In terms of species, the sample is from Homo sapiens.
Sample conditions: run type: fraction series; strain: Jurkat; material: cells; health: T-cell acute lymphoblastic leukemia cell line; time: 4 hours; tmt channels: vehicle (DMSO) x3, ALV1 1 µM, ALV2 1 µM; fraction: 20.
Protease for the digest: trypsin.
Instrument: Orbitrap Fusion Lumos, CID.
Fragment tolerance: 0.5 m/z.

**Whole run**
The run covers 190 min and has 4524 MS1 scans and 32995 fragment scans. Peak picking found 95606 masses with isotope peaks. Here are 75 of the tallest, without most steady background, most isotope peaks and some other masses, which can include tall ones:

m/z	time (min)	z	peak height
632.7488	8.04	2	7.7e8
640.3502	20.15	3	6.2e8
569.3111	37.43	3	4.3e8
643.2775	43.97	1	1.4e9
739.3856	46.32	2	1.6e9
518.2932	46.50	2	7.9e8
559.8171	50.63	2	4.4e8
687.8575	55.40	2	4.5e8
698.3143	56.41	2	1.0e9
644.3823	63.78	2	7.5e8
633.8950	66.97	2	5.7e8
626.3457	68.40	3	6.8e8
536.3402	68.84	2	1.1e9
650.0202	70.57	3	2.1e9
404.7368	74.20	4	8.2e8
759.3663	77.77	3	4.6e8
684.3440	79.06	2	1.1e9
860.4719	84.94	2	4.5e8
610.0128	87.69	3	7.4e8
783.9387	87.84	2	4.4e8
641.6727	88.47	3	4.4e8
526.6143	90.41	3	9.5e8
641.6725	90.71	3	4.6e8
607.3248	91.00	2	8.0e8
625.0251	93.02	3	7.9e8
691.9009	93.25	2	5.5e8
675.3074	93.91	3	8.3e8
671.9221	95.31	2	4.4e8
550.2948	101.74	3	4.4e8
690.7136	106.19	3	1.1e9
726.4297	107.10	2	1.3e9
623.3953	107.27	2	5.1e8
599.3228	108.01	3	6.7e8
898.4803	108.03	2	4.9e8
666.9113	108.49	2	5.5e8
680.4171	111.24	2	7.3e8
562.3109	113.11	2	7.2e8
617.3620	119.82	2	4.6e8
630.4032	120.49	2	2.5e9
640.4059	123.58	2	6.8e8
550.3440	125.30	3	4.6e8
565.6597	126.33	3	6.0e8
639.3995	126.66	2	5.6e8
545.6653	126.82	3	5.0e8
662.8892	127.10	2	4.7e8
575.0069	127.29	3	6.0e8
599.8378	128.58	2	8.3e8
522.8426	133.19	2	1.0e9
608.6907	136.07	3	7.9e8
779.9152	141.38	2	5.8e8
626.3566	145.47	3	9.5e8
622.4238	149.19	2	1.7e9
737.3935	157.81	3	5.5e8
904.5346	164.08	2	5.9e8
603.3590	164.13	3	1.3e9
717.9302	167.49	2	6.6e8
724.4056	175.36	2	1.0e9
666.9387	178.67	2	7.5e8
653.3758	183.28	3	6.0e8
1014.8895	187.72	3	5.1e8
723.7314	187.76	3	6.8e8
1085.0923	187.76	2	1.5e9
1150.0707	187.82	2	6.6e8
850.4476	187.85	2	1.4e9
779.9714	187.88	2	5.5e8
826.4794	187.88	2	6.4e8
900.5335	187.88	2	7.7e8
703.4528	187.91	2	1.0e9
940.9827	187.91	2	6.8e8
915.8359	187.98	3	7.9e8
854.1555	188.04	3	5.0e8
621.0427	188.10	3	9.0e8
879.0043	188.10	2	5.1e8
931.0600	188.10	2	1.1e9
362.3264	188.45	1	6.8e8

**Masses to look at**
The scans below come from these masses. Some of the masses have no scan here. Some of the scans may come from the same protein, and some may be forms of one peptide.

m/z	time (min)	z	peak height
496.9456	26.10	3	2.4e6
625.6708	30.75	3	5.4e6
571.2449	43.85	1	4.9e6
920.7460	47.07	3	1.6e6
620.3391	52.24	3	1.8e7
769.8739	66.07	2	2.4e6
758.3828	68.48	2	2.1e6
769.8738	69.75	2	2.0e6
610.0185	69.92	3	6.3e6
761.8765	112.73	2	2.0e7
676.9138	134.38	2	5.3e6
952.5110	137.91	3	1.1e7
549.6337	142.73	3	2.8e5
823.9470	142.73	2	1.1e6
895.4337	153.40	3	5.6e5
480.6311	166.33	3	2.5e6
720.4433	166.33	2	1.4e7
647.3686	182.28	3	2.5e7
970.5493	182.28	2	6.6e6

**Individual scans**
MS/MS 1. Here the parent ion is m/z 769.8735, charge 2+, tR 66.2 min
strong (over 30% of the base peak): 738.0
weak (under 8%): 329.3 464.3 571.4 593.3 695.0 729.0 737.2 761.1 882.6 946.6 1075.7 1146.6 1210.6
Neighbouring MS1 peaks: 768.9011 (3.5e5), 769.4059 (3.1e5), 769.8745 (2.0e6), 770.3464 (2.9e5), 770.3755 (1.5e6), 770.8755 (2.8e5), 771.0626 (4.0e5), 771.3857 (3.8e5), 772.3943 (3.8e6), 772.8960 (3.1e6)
Ions assigned: 464.3 (y3 +C(+57.02)ER) | 593.3 (y4 +E) | 946.6 (b6) | 1075.7 (b7 +E) | 761.1 (p-H2O^2+)
Putative peptide: (+229.16)-VLEM(+15.99)VEEC(+57.02)ER (0.90)

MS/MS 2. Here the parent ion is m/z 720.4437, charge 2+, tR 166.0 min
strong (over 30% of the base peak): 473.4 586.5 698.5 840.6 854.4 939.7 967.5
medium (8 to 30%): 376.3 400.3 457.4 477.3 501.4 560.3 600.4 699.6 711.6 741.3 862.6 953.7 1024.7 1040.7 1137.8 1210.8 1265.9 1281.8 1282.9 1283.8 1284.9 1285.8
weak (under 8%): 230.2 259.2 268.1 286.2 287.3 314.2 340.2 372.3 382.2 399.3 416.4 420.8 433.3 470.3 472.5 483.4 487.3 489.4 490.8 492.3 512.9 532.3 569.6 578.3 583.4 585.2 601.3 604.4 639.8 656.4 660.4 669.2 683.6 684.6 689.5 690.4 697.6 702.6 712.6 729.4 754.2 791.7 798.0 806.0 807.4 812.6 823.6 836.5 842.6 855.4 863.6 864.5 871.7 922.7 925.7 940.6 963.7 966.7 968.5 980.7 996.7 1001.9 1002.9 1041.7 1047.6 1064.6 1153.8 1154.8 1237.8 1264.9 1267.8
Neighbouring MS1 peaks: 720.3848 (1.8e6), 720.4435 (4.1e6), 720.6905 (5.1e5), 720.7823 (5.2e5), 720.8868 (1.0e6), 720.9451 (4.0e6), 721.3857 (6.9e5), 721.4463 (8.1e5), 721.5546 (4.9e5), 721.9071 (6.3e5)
Ions assigned: 487.3 (y4) | 600.4 (y5 +L) | 939.7 (y8 +PLE) | 1040.7 (y9 +T) | 1153.8 (y10 +L) | 287.3 (b1 +(+229.16)-G) | 400.3 (b2 +L) | 501.4 (b3 +T) | 840.6 (b6 +PLE) | 953.7 (b7 +L) | 1024.7 (b8 +A) | 1137.8 (b9 +L) | 1265.9 (b10 +Q) | 286.2 (y2-NH3) | 399.3 (y3-NH3) | 483.4 (b3-H2O) | 372.3 (a2) | 473.4 (a3) | 683.6 (a5) | 812.6 (a6) | 996.7 (a8) | 601.3 (y5 13C) | 940.6 (y8 13C) | 1041.7 (y9 13C) | 1154.8 (y10 13C)
Putative peptide: (+229.16)-GLTPLELALQR (0.99)

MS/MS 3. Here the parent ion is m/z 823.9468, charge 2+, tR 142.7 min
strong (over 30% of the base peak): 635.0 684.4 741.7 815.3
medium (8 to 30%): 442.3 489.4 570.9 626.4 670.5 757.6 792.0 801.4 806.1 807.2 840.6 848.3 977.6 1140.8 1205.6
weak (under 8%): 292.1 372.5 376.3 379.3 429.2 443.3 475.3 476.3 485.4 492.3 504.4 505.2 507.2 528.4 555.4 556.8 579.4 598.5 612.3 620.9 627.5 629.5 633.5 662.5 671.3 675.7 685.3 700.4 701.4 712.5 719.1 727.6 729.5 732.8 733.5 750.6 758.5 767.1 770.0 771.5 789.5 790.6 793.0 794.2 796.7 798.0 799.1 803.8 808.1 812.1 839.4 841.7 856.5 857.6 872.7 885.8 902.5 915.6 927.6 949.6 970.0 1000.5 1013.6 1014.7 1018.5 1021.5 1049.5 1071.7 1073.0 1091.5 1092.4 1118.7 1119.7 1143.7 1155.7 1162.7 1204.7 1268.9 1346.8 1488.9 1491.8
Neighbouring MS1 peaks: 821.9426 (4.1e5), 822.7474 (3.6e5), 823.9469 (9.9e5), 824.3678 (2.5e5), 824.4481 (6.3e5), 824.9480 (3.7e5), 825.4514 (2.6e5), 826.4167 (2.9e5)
Ions assigned: 379.3 (y3 +VNF) | 670.5 (y5 +YQ) | 1049.5 (y8 +NQH) | 1162.7 (y9 +L) | 1346.8 (y11 +AL) | 372.5 (b2 +(+229.16)-AA) | 485.4 (b3 +L) | 598.5 (b4 +L) | 712.5 (b5 +N) | 840.6 (b6 +Q) | 977.6 (b7 +H) | 1140.8 (b8 +Y) | 570.9 (b8^2+) | 1268.9 (b9 +Q) | 635.0 (b9^2+) | 684.4 (b10^2+ +V) | 741.7 (b11^2+ +N) | 789.5 (y6-H2O) | 489.4 (y4-H2O or b7^2+) | 815.3 (p-H2O^2+) | 671.3 (y5 13C) | 841.7 (b6 13C)
Putative peptide: (+229.16)-AALLNQHYQVNF (0.99)

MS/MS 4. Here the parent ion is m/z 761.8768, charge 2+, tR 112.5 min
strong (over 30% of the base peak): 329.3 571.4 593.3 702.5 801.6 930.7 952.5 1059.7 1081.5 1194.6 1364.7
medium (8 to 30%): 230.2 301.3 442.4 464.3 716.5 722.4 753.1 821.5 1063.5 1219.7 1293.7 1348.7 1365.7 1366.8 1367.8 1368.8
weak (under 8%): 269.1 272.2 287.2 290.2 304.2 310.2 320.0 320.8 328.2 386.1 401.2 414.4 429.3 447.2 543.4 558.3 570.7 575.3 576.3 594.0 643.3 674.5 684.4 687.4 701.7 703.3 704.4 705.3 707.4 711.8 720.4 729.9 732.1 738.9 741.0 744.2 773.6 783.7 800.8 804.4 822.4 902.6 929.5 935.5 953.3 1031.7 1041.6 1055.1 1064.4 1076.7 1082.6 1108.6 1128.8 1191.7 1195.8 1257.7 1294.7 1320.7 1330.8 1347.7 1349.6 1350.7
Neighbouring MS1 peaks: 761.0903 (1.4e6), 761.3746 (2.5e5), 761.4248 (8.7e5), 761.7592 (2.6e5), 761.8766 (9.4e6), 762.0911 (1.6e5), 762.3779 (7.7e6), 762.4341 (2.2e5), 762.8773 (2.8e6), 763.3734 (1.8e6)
Compared with scan 1, this peptide measures about 15.99 Da lighter. Shared peaks include that scan's y3 and y4. Shifted by that mass: scan 1's b6 to 930.7, b7 to 1059.7.
Ions assigned: 304.2 (y2 +ER) | 464.3 (y3 +C(+57.02)) | 593.3 (y4 +E) | 722.4 (y5 +E) | 821.5 (y6 +V) | 952.5 (y7 +M) | 1081.5 (y8 +E) | 1194.6 (y9 +L) | 329.3 (b1 +(+229.16)-V) | 442.4 (b2 +L) | 571.4 (b3 +E) | 702.5 (b4 +M) | 801.6 (b5 +V) | 930.7 (b6 +E) | 1059.7 (b7 +E) | 1219.7 (b8 +C(+57.02)) | 1348.7 (b9 +E) | 447.2 (y3-NH3) | 575.3 (y4-H2O) | 704.4 (y5-H2O) | 705.3 (y5-NH3) | 935.5 (y7-NH3) | 1063.5 (y8-H2O) | 301.3 (a1) | 414.4 (a2) | 543.4 (a3) | 674.5 (a4) | 773.6 (a5) | 902.6 (a6) | 1031.7 (a7) | 1191.7 (a8) | 1320.7 (a9) | 753.1 (p-H2O^2+) | 822.4 (y6 13C) | 953.3 (y7 13C) | 1064.4 (y8-H2O 13C) | 1082.6 (y8 13C) | 1195.8 (y9 13C) | 1349.6 (b9 13C)
Putative peptide: (+229.16)-VLEMVEEC(+57.02)ER (0.99)

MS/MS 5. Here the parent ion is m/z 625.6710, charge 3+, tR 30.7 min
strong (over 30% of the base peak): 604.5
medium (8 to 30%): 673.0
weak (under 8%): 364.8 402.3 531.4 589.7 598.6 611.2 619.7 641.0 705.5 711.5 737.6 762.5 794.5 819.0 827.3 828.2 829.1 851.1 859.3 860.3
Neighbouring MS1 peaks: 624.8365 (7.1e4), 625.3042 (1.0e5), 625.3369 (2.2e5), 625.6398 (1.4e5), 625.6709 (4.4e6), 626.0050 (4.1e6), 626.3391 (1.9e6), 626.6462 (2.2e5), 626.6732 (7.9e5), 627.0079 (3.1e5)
Ions assigned: 402.3 (y4) | 531.4 (y5 +E) | 673.0 (b10^2+) | 737.6 (b11^2+ +E) | 794.5 (b13^2+ +GG) | 851.1 (b14^2+ +L)
Putative peptide: (+229.16)-TIQRPVTM(+15.99)GDEGGLR (0.90)

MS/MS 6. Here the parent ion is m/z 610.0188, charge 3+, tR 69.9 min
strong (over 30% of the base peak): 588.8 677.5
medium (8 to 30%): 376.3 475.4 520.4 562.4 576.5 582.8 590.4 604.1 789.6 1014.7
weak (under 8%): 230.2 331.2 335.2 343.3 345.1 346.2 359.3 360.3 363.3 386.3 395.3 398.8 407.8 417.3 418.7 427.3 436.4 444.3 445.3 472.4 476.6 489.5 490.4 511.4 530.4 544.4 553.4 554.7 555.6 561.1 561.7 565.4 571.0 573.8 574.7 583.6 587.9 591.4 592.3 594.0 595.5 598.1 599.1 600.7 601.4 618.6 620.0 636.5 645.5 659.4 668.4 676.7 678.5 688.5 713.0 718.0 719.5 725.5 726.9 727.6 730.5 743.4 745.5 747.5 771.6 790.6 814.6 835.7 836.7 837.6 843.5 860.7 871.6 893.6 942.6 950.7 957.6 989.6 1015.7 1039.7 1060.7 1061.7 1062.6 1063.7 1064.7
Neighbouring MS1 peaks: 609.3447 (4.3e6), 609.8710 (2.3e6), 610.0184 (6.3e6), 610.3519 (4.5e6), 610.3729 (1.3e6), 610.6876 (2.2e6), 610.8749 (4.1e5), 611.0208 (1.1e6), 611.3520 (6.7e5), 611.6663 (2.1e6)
Ions assigned: 376.3 (y1 +K(+229.16)) | 475.4 (y2 +V) | 590.4 (y3 +D) | 677.5 (y4 +S) | 814.6 (y5 +H) | 407.8 (y5^2+) | 871.6 (y6 +G) | 436.4 (y6^2+) | 1039.7 (y8 +PA) | 520.4 (y8^2+) | 571.0 (y9^2+ +T) | 688.5 (b4) | 789.6 (b5 +T) | 957.6 (b7 +PA) | 1014.7 (b8 +G) | 576.5 (b9^2+ +H) | 620.0 (b10^2+ +S) | 726.9 (b12^2+ +DV) | 359.3 (y1-NH3) | 604.1 (p-H2O^3+) | 476.6 (y2 13C) | 591.4 (y3 13C) | 678.5 (y4 13C) | 790.6 (b5 13C) | 1015.7 (b8 13C)
Putative peptide: (+229.16)-LM(+15.99)VVTPAGHSDVK(+229.16) (0.99)

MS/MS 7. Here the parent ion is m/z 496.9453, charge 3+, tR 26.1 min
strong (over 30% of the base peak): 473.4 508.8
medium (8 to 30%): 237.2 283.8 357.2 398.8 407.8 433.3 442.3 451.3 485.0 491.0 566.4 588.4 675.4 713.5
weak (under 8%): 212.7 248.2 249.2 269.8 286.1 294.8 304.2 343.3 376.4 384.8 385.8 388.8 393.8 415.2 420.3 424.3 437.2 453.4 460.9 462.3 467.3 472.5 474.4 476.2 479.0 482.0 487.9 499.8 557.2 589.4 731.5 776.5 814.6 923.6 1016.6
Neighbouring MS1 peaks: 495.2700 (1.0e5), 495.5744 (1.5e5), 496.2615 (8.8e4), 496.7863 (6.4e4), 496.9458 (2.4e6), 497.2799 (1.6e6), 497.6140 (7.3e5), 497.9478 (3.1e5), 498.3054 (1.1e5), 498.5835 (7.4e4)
Ions assigned: 376.4 (y1 +K(+229.16)) | 473.4 (y2 +P) | 237.2 (y2^2+) | 588.4 (y3 +D) | 294.8 (y3^2+) | 675.4 (y4 +S) | 776.5 (y5 +T) | 388.8 (y5^2+) | 923.6 (y6 +F) | 462.3 (y6^2+) | 424.3 (b2 +(+229.16)-GH) | 248.2 (b3^2+ +A) | 566.4 (b4 +A) | 283.8 (b4^2+) | 713.5 (b5 +F) | 357.2 (b5^2+) | 407.8 (b6^2+ +T) | 451.3 (b7^2+ +S) | 1016.6 (b8 +D) | 508.8 (b8^2+) | 453.4 (y6-H2O^2+) | 398.8 (b6-H2O^2+) | 442.3 (b7-H2O^2+) | 467.3 (a3) | 491.0 (p-H2O^3+) | 474.4 (y2 13C) | 589.4 (y3 13C)
Putative peptide: (+229.16)-GHAAFTSDPK(+229.16) (0.99)

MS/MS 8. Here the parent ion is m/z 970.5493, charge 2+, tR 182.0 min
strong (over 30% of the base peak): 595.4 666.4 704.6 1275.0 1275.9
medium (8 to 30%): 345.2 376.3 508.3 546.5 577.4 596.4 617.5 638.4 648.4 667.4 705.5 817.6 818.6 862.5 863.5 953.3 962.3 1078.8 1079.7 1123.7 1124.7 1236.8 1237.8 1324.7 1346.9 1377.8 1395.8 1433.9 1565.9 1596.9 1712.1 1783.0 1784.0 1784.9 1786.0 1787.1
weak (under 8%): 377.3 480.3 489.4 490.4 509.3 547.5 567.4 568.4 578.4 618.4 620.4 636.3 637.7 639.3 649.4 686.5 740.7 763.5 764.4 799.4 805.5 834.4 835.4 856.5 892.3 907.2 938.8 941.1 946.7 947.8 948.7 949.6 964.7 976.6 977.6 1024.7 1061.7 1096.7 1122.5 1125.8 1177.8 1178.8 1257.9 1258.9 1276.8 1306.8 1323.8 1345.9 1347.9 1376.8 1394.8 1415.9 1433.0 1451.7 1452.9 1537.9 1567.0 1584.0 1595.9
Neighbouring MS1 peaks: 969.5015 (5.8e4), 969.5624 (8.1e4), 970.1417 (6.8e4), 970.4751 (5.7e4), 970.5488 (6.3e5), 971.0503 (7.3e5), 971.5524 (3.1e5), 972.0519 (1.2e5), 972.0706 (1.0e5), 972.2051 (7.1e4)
Ions assigned: 376.3 (y1 +K(+229.16)) | 489.4 (y2 +L) | 546.5 (y3 +G) | 617.5 (y4 +A) | 704.6 (y5 +S) | 817.6 (y6 +I) | 964.7 (y7 +F) | 1078.8 (y8 +N) | 1177.8 (y9 +V) | 1275.0 (y10 +P) | 1345.9 (y11 +A) | 1433.0 (y12 +S) | 1595.9 (y13 +Y) | 345.2 (b1 +(+229.16)-D) | 508.3 (b2 +Y) | 595.4 (b3 +S) | 666.4 (b4 +A) | 763.5 (b5 +P) | 862.5 (b6 +V) | 976.6 (b7 +N) | 1123.7 (b8 +F) | 1236.8 (b9 +I) | 1323.8 (b10 +S) | 1394.8 (b11 +A) | 1451.7 (b12 +G) | 686.5 (y5-H2O) | 946.7 (y7-H2O) | 1061.7 (y8-NH3) | 1415.9 (y12-NH3) | 577.4 (b3-H2O) | 648.4 (b4-H2O) | 1306.8 (b10-NH3) | 1376.8 (b11-H2O) | 1377.8 (b11-NH3) | 480.3 (a2) | 567.4 (a3) | 638.4 (a4) | 834.4 (a6) | 377.3 (y1 13C) | 509.3 (b2 13C) | 547.5 (y3 13C) | 596.4 (b3 13C) | 618.4 (y4 13C) | 667.4 (b4 13C)
Putative peptide: (+229.16)-DYSAPVNFISAGLK(+229.16) (0.99)

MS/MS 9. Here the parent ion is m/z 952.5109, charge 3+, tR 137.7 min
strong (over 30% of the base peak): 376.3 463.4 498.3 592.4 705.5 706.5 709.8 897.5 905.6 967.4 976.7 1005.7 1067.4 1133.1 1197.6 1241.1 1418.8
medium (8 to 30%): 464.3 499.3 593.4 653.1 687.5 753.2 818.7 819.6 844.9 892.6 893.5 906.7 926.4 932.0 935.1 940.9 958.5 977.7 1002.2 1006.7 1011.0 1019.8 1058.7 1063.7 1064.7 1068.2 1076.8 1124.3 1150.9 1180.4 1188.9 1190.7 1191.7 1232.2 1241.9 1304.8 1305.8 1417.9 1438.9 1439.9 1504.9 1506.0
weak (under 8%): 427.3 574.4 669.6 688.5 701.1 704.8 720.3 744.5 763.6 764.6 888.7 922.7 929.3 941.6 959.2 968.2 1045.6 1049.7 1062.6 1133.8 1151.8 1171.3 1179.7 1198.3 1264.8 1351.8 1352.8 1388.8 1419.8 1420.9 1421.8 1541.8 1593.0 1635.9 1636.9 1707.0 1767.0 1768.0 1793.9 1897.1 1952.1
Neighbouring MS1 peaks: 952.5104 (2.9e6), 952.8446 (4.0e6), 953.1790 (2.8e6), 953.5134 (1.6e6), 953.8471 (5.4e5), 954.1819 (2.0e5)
Ions assigned: 376.3 (y1 +K(+229.16)) | 463.4 (y2 +S) | 592.4 (y3 +E) | 705.5 (y4 +L) | 818.7 (y5 +I) | 905.6 (y6 +S) | 976.7 (y7 +A) | 1063.7 (y8 +S) | 1150.9 (y9 +S) | 1264.8 (y10 +N) | 1351.8 (y11 +S) | 1438.9 (y12 +S) | 1793.9 (y15 +QNI) | 926.4 (y16^2+ +G) | 1179.7 (y21^2+) | 498.3 (b3 +(+229.16)-PGN) | 763.6 (b6 +PPA) | 892.6 (b7 +E) | 1005.7 (b8 +I) | 1062.6 (b9 +G) | 1190.7 (b10 +Q) | 1304.8 (b11 +N) | 653.1 (b11^2+) | 1417.9 (b12 +I) | 709.8 (b12^2+) | 1504.9 (b13 +S) | 753.2 (b13^2+) | 940.9 (b17^2+) | 1019.8 (b19^2+ +AS) | 1133.1 (b21^2+ +IL) | 574.4 (y3-H2O) | 687.5 (y4-H2O) | 1133.8 (y9-NH3) | 1421.8 (y12-NH3) | 967.4 (b18-H2O^2+) | 1067.4 (b20-H2O^2+) | 464.3 (y2 13C) | 499.3 (b3 13C) | 593.4 (y3 13C) | 706.5 (y4 13C) | 819.6 (y5 13C) | 893.5 (b7 13C) | 906.7 (y6 13C) | 977.7 (y7 13C) | 1006.7 (b8 13C) | 1064.7 (y8 13C) | 1151.8 (y9 13C) | 1191.7 (b10 13C) | 1305.8 (b11 13C) | 1352.8 (y11 13C) | 1439.9 (y12 13C)
Putative peptide: (+229.16)-PGNPPAEIGQNISSNSSASILESK(+229.16) (0.99)

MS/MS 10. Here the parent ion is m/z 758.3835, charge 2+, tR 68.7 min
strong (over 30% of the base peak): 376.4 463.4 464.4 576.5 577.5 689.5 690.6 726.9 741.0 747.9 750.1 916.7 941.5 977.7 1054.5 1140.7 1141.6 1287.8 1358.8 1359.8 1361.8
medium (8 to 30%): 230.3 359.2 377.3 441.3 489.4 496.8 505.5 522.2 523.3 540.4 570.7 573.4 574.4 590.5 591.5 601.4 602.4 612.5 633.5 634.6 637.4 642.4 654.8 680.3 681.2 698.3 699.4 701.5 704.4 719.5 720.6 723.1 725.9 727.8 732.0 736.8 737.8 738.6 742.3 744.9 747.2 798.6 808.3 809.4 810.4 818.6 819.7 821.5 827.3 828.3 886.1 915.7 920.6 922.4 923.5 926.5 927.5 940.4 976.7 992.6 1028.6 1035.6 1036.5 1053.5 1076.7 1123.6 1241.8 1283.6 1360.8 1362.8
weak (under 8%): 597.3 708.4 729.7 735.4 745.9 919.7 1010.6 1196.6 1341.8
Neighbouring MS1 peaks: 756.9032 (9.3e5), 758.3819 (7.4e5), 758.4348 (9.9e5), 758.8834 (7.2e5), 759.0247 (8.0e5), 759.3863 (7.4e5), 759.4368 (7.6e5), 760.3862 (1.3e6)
Ions assigned: 376.4 (y1 +K(+229.16)) | 463.4 (y2 +S) | 576.5 (y3 +I) | 689.5 (y4 +I) | 818.6 (y5 +E) | 919.7 (y6 +T) | 976.7 (y7 +G) | 597.3 (b5) | 698.3 (b6 +T) | 827.3 (b7 +E) | 940.4 (b8 +I) | 1053.5 (b9 +I) | 1140.7 (b10 +S) | 359.2 (b3-H2O) | 522.2 (b4-H2O) | 680.3 (b6-H2O) | 809.4 (b7-H2O) | 922.4 (b8-H2O) | 1035.6 (b9-H2O) | 377.3 (y1 13C) | 464.4 (y2 13C) | 810.4 (b7-H2O 13C)
Putative peptide: DC(+57.02)TYGTEIISK(+229.16) (0.99)

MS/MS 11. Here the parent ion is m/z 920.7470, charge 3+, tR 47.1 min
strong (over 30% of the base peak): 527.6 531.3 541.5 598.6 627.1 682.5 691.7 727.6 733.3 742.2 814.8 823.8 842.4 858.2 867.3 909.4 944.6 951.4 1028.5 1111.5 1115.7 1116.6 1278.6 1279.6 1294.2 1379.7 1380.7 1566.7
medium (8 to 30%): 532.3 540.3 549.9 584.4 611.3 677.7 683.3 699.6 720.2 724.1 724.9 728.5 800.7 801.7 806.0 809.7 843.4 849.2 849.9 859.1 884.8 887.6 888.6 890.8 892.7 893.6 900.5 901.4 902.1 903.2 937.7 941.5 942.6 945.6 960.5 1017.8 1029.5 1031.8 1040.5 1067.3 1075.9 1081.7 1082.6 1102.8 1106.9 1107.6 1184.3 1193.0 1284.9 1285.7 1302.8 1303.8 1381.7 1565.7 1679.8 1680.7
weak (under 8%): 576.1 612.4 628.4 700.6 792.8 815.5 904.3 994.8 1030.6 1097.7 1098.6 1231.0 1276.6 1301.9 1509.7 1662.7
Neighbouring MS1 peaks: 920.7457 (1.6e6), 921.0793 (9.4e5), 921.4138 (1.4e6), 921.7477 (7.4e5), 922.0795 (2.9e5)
Ions assigned: 540.3 (y4) | 611.3 (y5 +A) | 682.5 (y6 +A) | 842.4 (y7 +C(+57.02)) | 941.5 (y8 +V) | 1028.5 (y9 +S) | 1278.6 (y11 +YS) | 1379.7 (y12 +T) | 1565.7 (y14 +GE) | 1679.8 (y15 +N) | 909.4 (y16^2+ +H) | 937.7 (y17^2+ +G) | 1017.8 (y18^2+ +C(+57.02)) | 1231.0 (y22^2+) | 531.3 (b3 +(+229.16)-ATE) | 628.4 (b4 +P) | 727.6 (b5 +V) | 887.6 (b6 +C(+57.02)) | 944.6 (b7 +G) | 1081.7 (b8 +H) | 541.5 (b8^2+) | 598.6 (b9^2+ +N) | 627.1 (b10^2+ +G) | 691.7 (b11^2+ +E) | 742.2 (b12^2+ +T) | 823.8 (b13^2+ +Y) | 867.3 (b14^2+ +S) | 1111.5 (b19^2+) | 1097.7 (y10-H2O) | 1098.6 (y10-NH3) | 1662.7 (y15-NH3) | 699.6 (a5) | 1067.3 (y19^2+ or b18-NH3^2+) | 1115.7 (y20^2+ or y10) | 532.3 (b3 13C) | 612.4 (y5 13C) | 728.5 (b5 13C) | 843.4 (y7 13C) | 888.6 (b6 13C) | 945.6 (b7 13C) | 1029.5 (y9 13C) | 1082.6 (b8 13C) | 1279.6 (y11 13C)
Putative peptide: (+229.16)-ATEPVC(+57.02)GHNGETYSSVC(+57.02)AAYSDR (0.99)

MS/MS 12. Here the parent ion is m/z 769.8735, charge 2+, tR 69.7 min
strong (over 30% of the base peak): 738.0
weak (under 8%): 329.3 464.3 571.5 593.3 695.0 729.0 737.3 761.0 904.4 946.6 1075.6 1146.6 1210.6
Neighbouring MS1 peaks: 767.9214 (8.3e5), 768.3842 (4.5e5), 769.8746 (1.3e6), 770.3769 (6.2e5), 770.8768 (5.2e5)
The same precursor as scan 1, but 4 min later. The peaks in common include that scan's b6, b7, y3 and y4.
Ions assigned: 464.3 (y3 +C(+57.02)ER) | 593.3 (y4 +E) | 329.3 (b1 +(+229.16)-V) | 571.5 (b3 +LE) | 946.6 (b6 +M(+15.99)VE) | 1075.6 (b7 +E) | 761.0 (p-H2O^2+)
Putative peptide: (+229.16)-VLEM(+15.99)VEEC(+57.02)ER (0.90)

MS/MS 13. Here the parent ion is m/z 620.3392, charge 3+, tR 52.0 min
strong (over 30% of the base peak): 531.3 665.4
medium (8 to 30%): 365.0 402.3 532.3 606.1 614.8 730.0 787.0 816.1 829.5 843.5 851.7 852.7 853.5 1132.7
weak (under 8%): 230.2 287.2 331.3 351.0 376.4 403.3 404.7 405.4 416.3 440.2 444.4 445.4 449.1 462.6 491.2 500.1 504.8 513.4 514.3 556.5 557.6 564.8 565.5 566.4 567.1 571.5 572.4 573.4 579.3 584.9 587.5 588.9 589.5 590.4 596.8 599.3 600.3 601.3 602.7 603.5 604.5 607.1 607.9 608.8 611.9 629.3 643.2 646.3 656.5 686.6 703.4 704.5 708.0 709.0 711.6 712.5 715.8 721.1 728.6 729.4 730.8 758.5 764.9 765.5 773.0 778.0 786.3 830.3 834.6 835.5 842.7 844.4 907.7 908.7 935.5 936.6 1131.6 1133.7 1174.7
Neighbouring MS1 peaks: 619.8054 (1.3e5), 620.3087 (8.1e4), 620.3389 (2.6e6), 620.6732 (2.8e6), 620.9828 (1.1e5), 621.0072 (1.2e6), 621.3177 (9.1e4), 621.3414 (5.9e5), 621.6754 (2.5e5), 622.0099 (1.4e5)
Relative to scan 5, the neutral mass is about 16.00 Da lighter. Recurring here: scan 5's y4 and y5. Shifted by that mass, divided by the ion's charge: scan 5's b10^2+ to 665.4, b11^2+ to 729.4.
Ions assigned: 402.3 (y4) | 531.3 (y5 +E) | 703.4 (y7 +GD) | 935.5 (y9 +TM) | 1131.6 (y11 +PV) | 331.3 (b1 +(+229.16)-T) | 444.4 (b2 +I) | 572.4 (b3 +Q) | 365.0 (b4^2+ +R) | 665.4 (b10^2+) | 729.4 (b11^2+ +E) | 629.3 (y6-NH3) | 711.6 (b4-NH3) | 614.8 (p-H2O^3+) | 403.3 (y4 13C) | 445.4 (b2 13C) | 532.3 (y5 13C)
Putative peptide: (+229.16)-TIQRPVTMGDEGGLR (0.99)

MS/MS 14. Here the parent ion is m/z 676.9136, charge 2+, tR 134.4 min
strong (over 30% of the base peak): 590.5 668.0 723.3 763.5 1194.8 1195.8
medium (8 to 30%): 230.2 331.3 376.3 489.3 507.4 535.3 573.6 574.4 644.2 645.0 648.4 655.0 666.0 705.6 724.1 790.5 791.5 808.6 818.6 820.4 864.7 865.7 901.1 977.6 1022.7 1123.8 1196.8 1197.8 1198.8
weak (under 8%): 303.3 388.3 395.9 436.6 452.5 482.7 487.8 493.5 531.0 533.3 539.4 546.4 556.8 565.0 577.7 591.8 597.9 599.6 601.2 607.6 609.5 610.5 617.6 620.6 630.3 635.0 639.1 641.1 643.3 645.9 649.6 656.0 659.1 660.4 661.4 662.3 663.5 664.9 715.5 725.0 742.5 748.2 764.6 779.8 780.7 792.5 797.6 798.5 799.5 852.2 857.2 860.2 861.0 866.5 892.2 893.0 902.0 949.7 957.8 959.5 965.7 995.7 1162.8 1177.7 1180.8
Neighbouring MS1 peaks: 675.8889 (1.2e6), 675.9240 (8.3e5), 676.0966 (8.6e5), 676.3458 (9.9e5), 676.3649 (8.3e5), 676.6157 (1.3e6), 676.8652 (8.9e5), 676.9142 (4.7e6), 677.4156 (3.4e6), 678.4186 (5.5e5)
Ions assigned: 376.3 (y1 +K(+229.16)) | 489.3 (y2 +L) | 590.5 (y3 +T) | 705.6 (y4 +D) | 818.6 (y5 +L) | 965.7 (y6 +F) | 1022.7 (y7 +G) | 331.3 (b1 +(+229.16)-T) | 388.3 (b2 +G) | 535.3 (b3 +F) | 648.4 (b4 +L) | 763.5 (b5 +D) | 864.7 (b6 +T) | 977.6 (b7 +L) | 959.5 (b7-H2O) | 303.3 (a1) | 507.4 (a3) | 668.0 (p-H2O^2+) | 649.6 (b4 13C) | 764.6 (b5 13C)
Putative peptide: (+229.16)-TGFLDTLK(+229.16) (0.99)

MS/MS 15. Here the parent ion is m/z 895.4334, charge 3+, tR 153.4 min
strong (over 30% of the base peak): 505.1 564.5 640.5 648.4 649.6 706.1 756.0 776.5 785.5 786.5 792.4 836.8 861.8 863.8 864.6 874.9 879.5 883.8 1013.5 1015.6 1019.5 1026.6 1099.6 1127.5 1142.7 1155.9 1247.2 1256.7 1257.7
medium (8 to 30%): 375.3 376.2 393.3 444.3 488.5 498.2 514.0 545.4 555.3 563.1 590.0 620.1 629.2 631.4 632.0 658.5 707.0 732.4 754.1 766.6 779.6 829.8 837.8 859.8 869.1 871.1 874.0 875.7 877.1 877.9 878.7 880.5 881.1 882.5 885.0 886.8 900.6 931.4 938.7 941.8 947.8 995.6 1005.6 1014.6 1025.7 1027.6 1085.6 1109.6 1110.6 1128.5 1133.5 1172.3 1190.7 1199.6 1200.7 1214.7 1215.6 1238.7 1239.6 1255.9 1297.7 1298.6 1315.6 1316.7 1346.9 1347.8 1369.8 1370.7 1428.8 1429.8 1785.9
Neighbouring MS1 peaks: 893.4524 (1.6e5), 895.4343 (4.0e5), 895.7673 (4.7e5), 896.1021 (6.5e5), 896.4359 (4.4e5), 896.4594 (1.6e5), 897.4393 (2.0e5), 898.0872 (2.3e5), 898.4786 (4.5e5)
Ions assigned: 375.3 (y3 +SLR) | 488.5 (y4 +L) | 648.4 (y5 +C(+57.02)) | 785.5 (y6 +H) | 393.3 (y6^2+) | 900.6 (y7 +N(+0.98)) | 1013.5 (y8 +L) | 1142.7 (y9 +E) | 1256.7 (y10 +N) | 629.2 (y10^2+) | 1369.8 (y11 +I) | 779.6 (y13^2+ +ST) | 632.0 (y16^3+ +SFT) | 792.4 (b5) | 879.5 (b6 +S) | 1026.6 (b7 +F) | 1127.5 (b8 +T) | 1214.7 (b9 +S) | 1315.6 (b10 +T) | 658.5 (b10^2+) | 1428.8 (b11 +I) | 836.8 (b13^2+ +NE) | 1019.5 (b16^2+ +LN(+0.98)H) | 1155.9 (b18^2+ +C(+57.02)L) | 1255.9 (b20^2+ +SL) | 631.4 (y5-NH3) | 882.5 (y7-H2O) | 1239.6 (y10-NH3) | 620.1 (y10-H2O^2+) | 1109.6 (b8-H2O) | 1297.7 (b10-H2O) | 706.1 (b11-H2O^2+) | 995.6 (y8-H2O or y17-H2O^2+) | 786.5 (y6 13C) | 880.5 (b6 13C) | 1014.6 (y8 13C) | 1027.6 (b7 13C) | 1128.5 (b8 13C) | 1215.6 (b9 13C) | 1429.8 (b11 13C)
Putative peptide: (+229.16)-LSSC(+57.02)DSFTSTINELN(+0.98)HC(+57.02)LSLR (0.95)

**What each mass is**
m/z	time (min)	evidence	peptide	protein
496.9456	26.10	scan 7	(+229.16)-GHAAFTSDPK(+229.16)	GSR
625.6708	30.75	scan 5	(+229.16)-TIQRPVTM(+15.99)GDEGGLR	HLTF
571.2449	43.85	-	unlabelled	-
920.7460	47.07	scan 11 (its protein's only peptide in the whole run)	(+229.16)-ATEPVC(+57.02)GHNGETYSSVC(+57.02)AAYSDR	RECK (rests on one peptide)
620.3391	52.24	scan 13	(+229.16)-TIQRPVTMGDEGGLR	HLTF
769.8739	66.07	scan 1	(+229.16)-VLEM(+15.99)VEEC(+57.02)ER	TFIP11
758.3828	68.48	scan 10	DC(+57.02)TYGTEIISK(+229.16)	TFIP11
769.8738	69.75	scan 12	(+229.16)-VLEM(+15.99)VEEC(+57.02)ER	TFIP11
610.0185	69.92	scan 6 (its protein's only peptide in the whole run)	(+229.16)-LM(+15.99)VVTPAGHSDVK(+229.16)	GTF2H4 (rests on one peptide)
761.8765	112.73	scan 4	(+229.16)-VLEMVEEC(+57.02)ER	TFIP11
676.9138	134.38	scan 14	(+229.16)-TGFLDTLK(+229.16)	CDKN2D
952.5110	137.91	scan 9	(+229.16)-PGNPPAEIGQNISSNSSASILESK(+229.16)	EPRS1
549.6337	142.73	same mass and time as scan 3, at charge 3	(+229.16)-AALLNQHYQVNF	EPRS1
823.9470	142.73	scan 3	(+229.16)-AALLNQHYQVNF	EPRS1
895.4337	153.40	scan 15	(+229.16)-LSSC(+57.02)DSFTSTINELN(+0.98)HC(+57.02)LSLR	EPRS1
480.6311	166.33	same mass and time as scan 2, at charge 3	(+229.16)-GLTPLELALQR	CDKN2D
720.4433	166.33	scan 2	(+229.16)-GLTPLELALQR	CDKN2D
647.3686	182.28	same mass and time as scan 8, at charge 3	(+229.16)-DYSAPVNFISAGLK(+229.16)	TFIP11
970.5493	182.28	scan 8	(+229.16)-DYSAPVNFISAGLK(+229.16)	TFIP11

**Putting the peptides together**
- Scans 1, 4, 8, 10 and 12: 3 peptides of Tuftelin-interacting protein 11 (TFIP11, Q9UBB9). These scans cover residues 73-86, 376-385 and 444-454 of its 837 residues.
- Scans 2 and 14: 2 peptides of Cyclin-dependent kinase 4 inhibitor D (CDKN2D, P55273). These scans cover residues 84-91 and 139-149 of its 166 residues.
- Scans 3, 9 and 15: 3 peptides of Bifunctional glutamate/proline--tRNA ligase (EPRS1, P07814). These scans cover residues 89-109, 217-228 and 801-824 of its 1512 residues.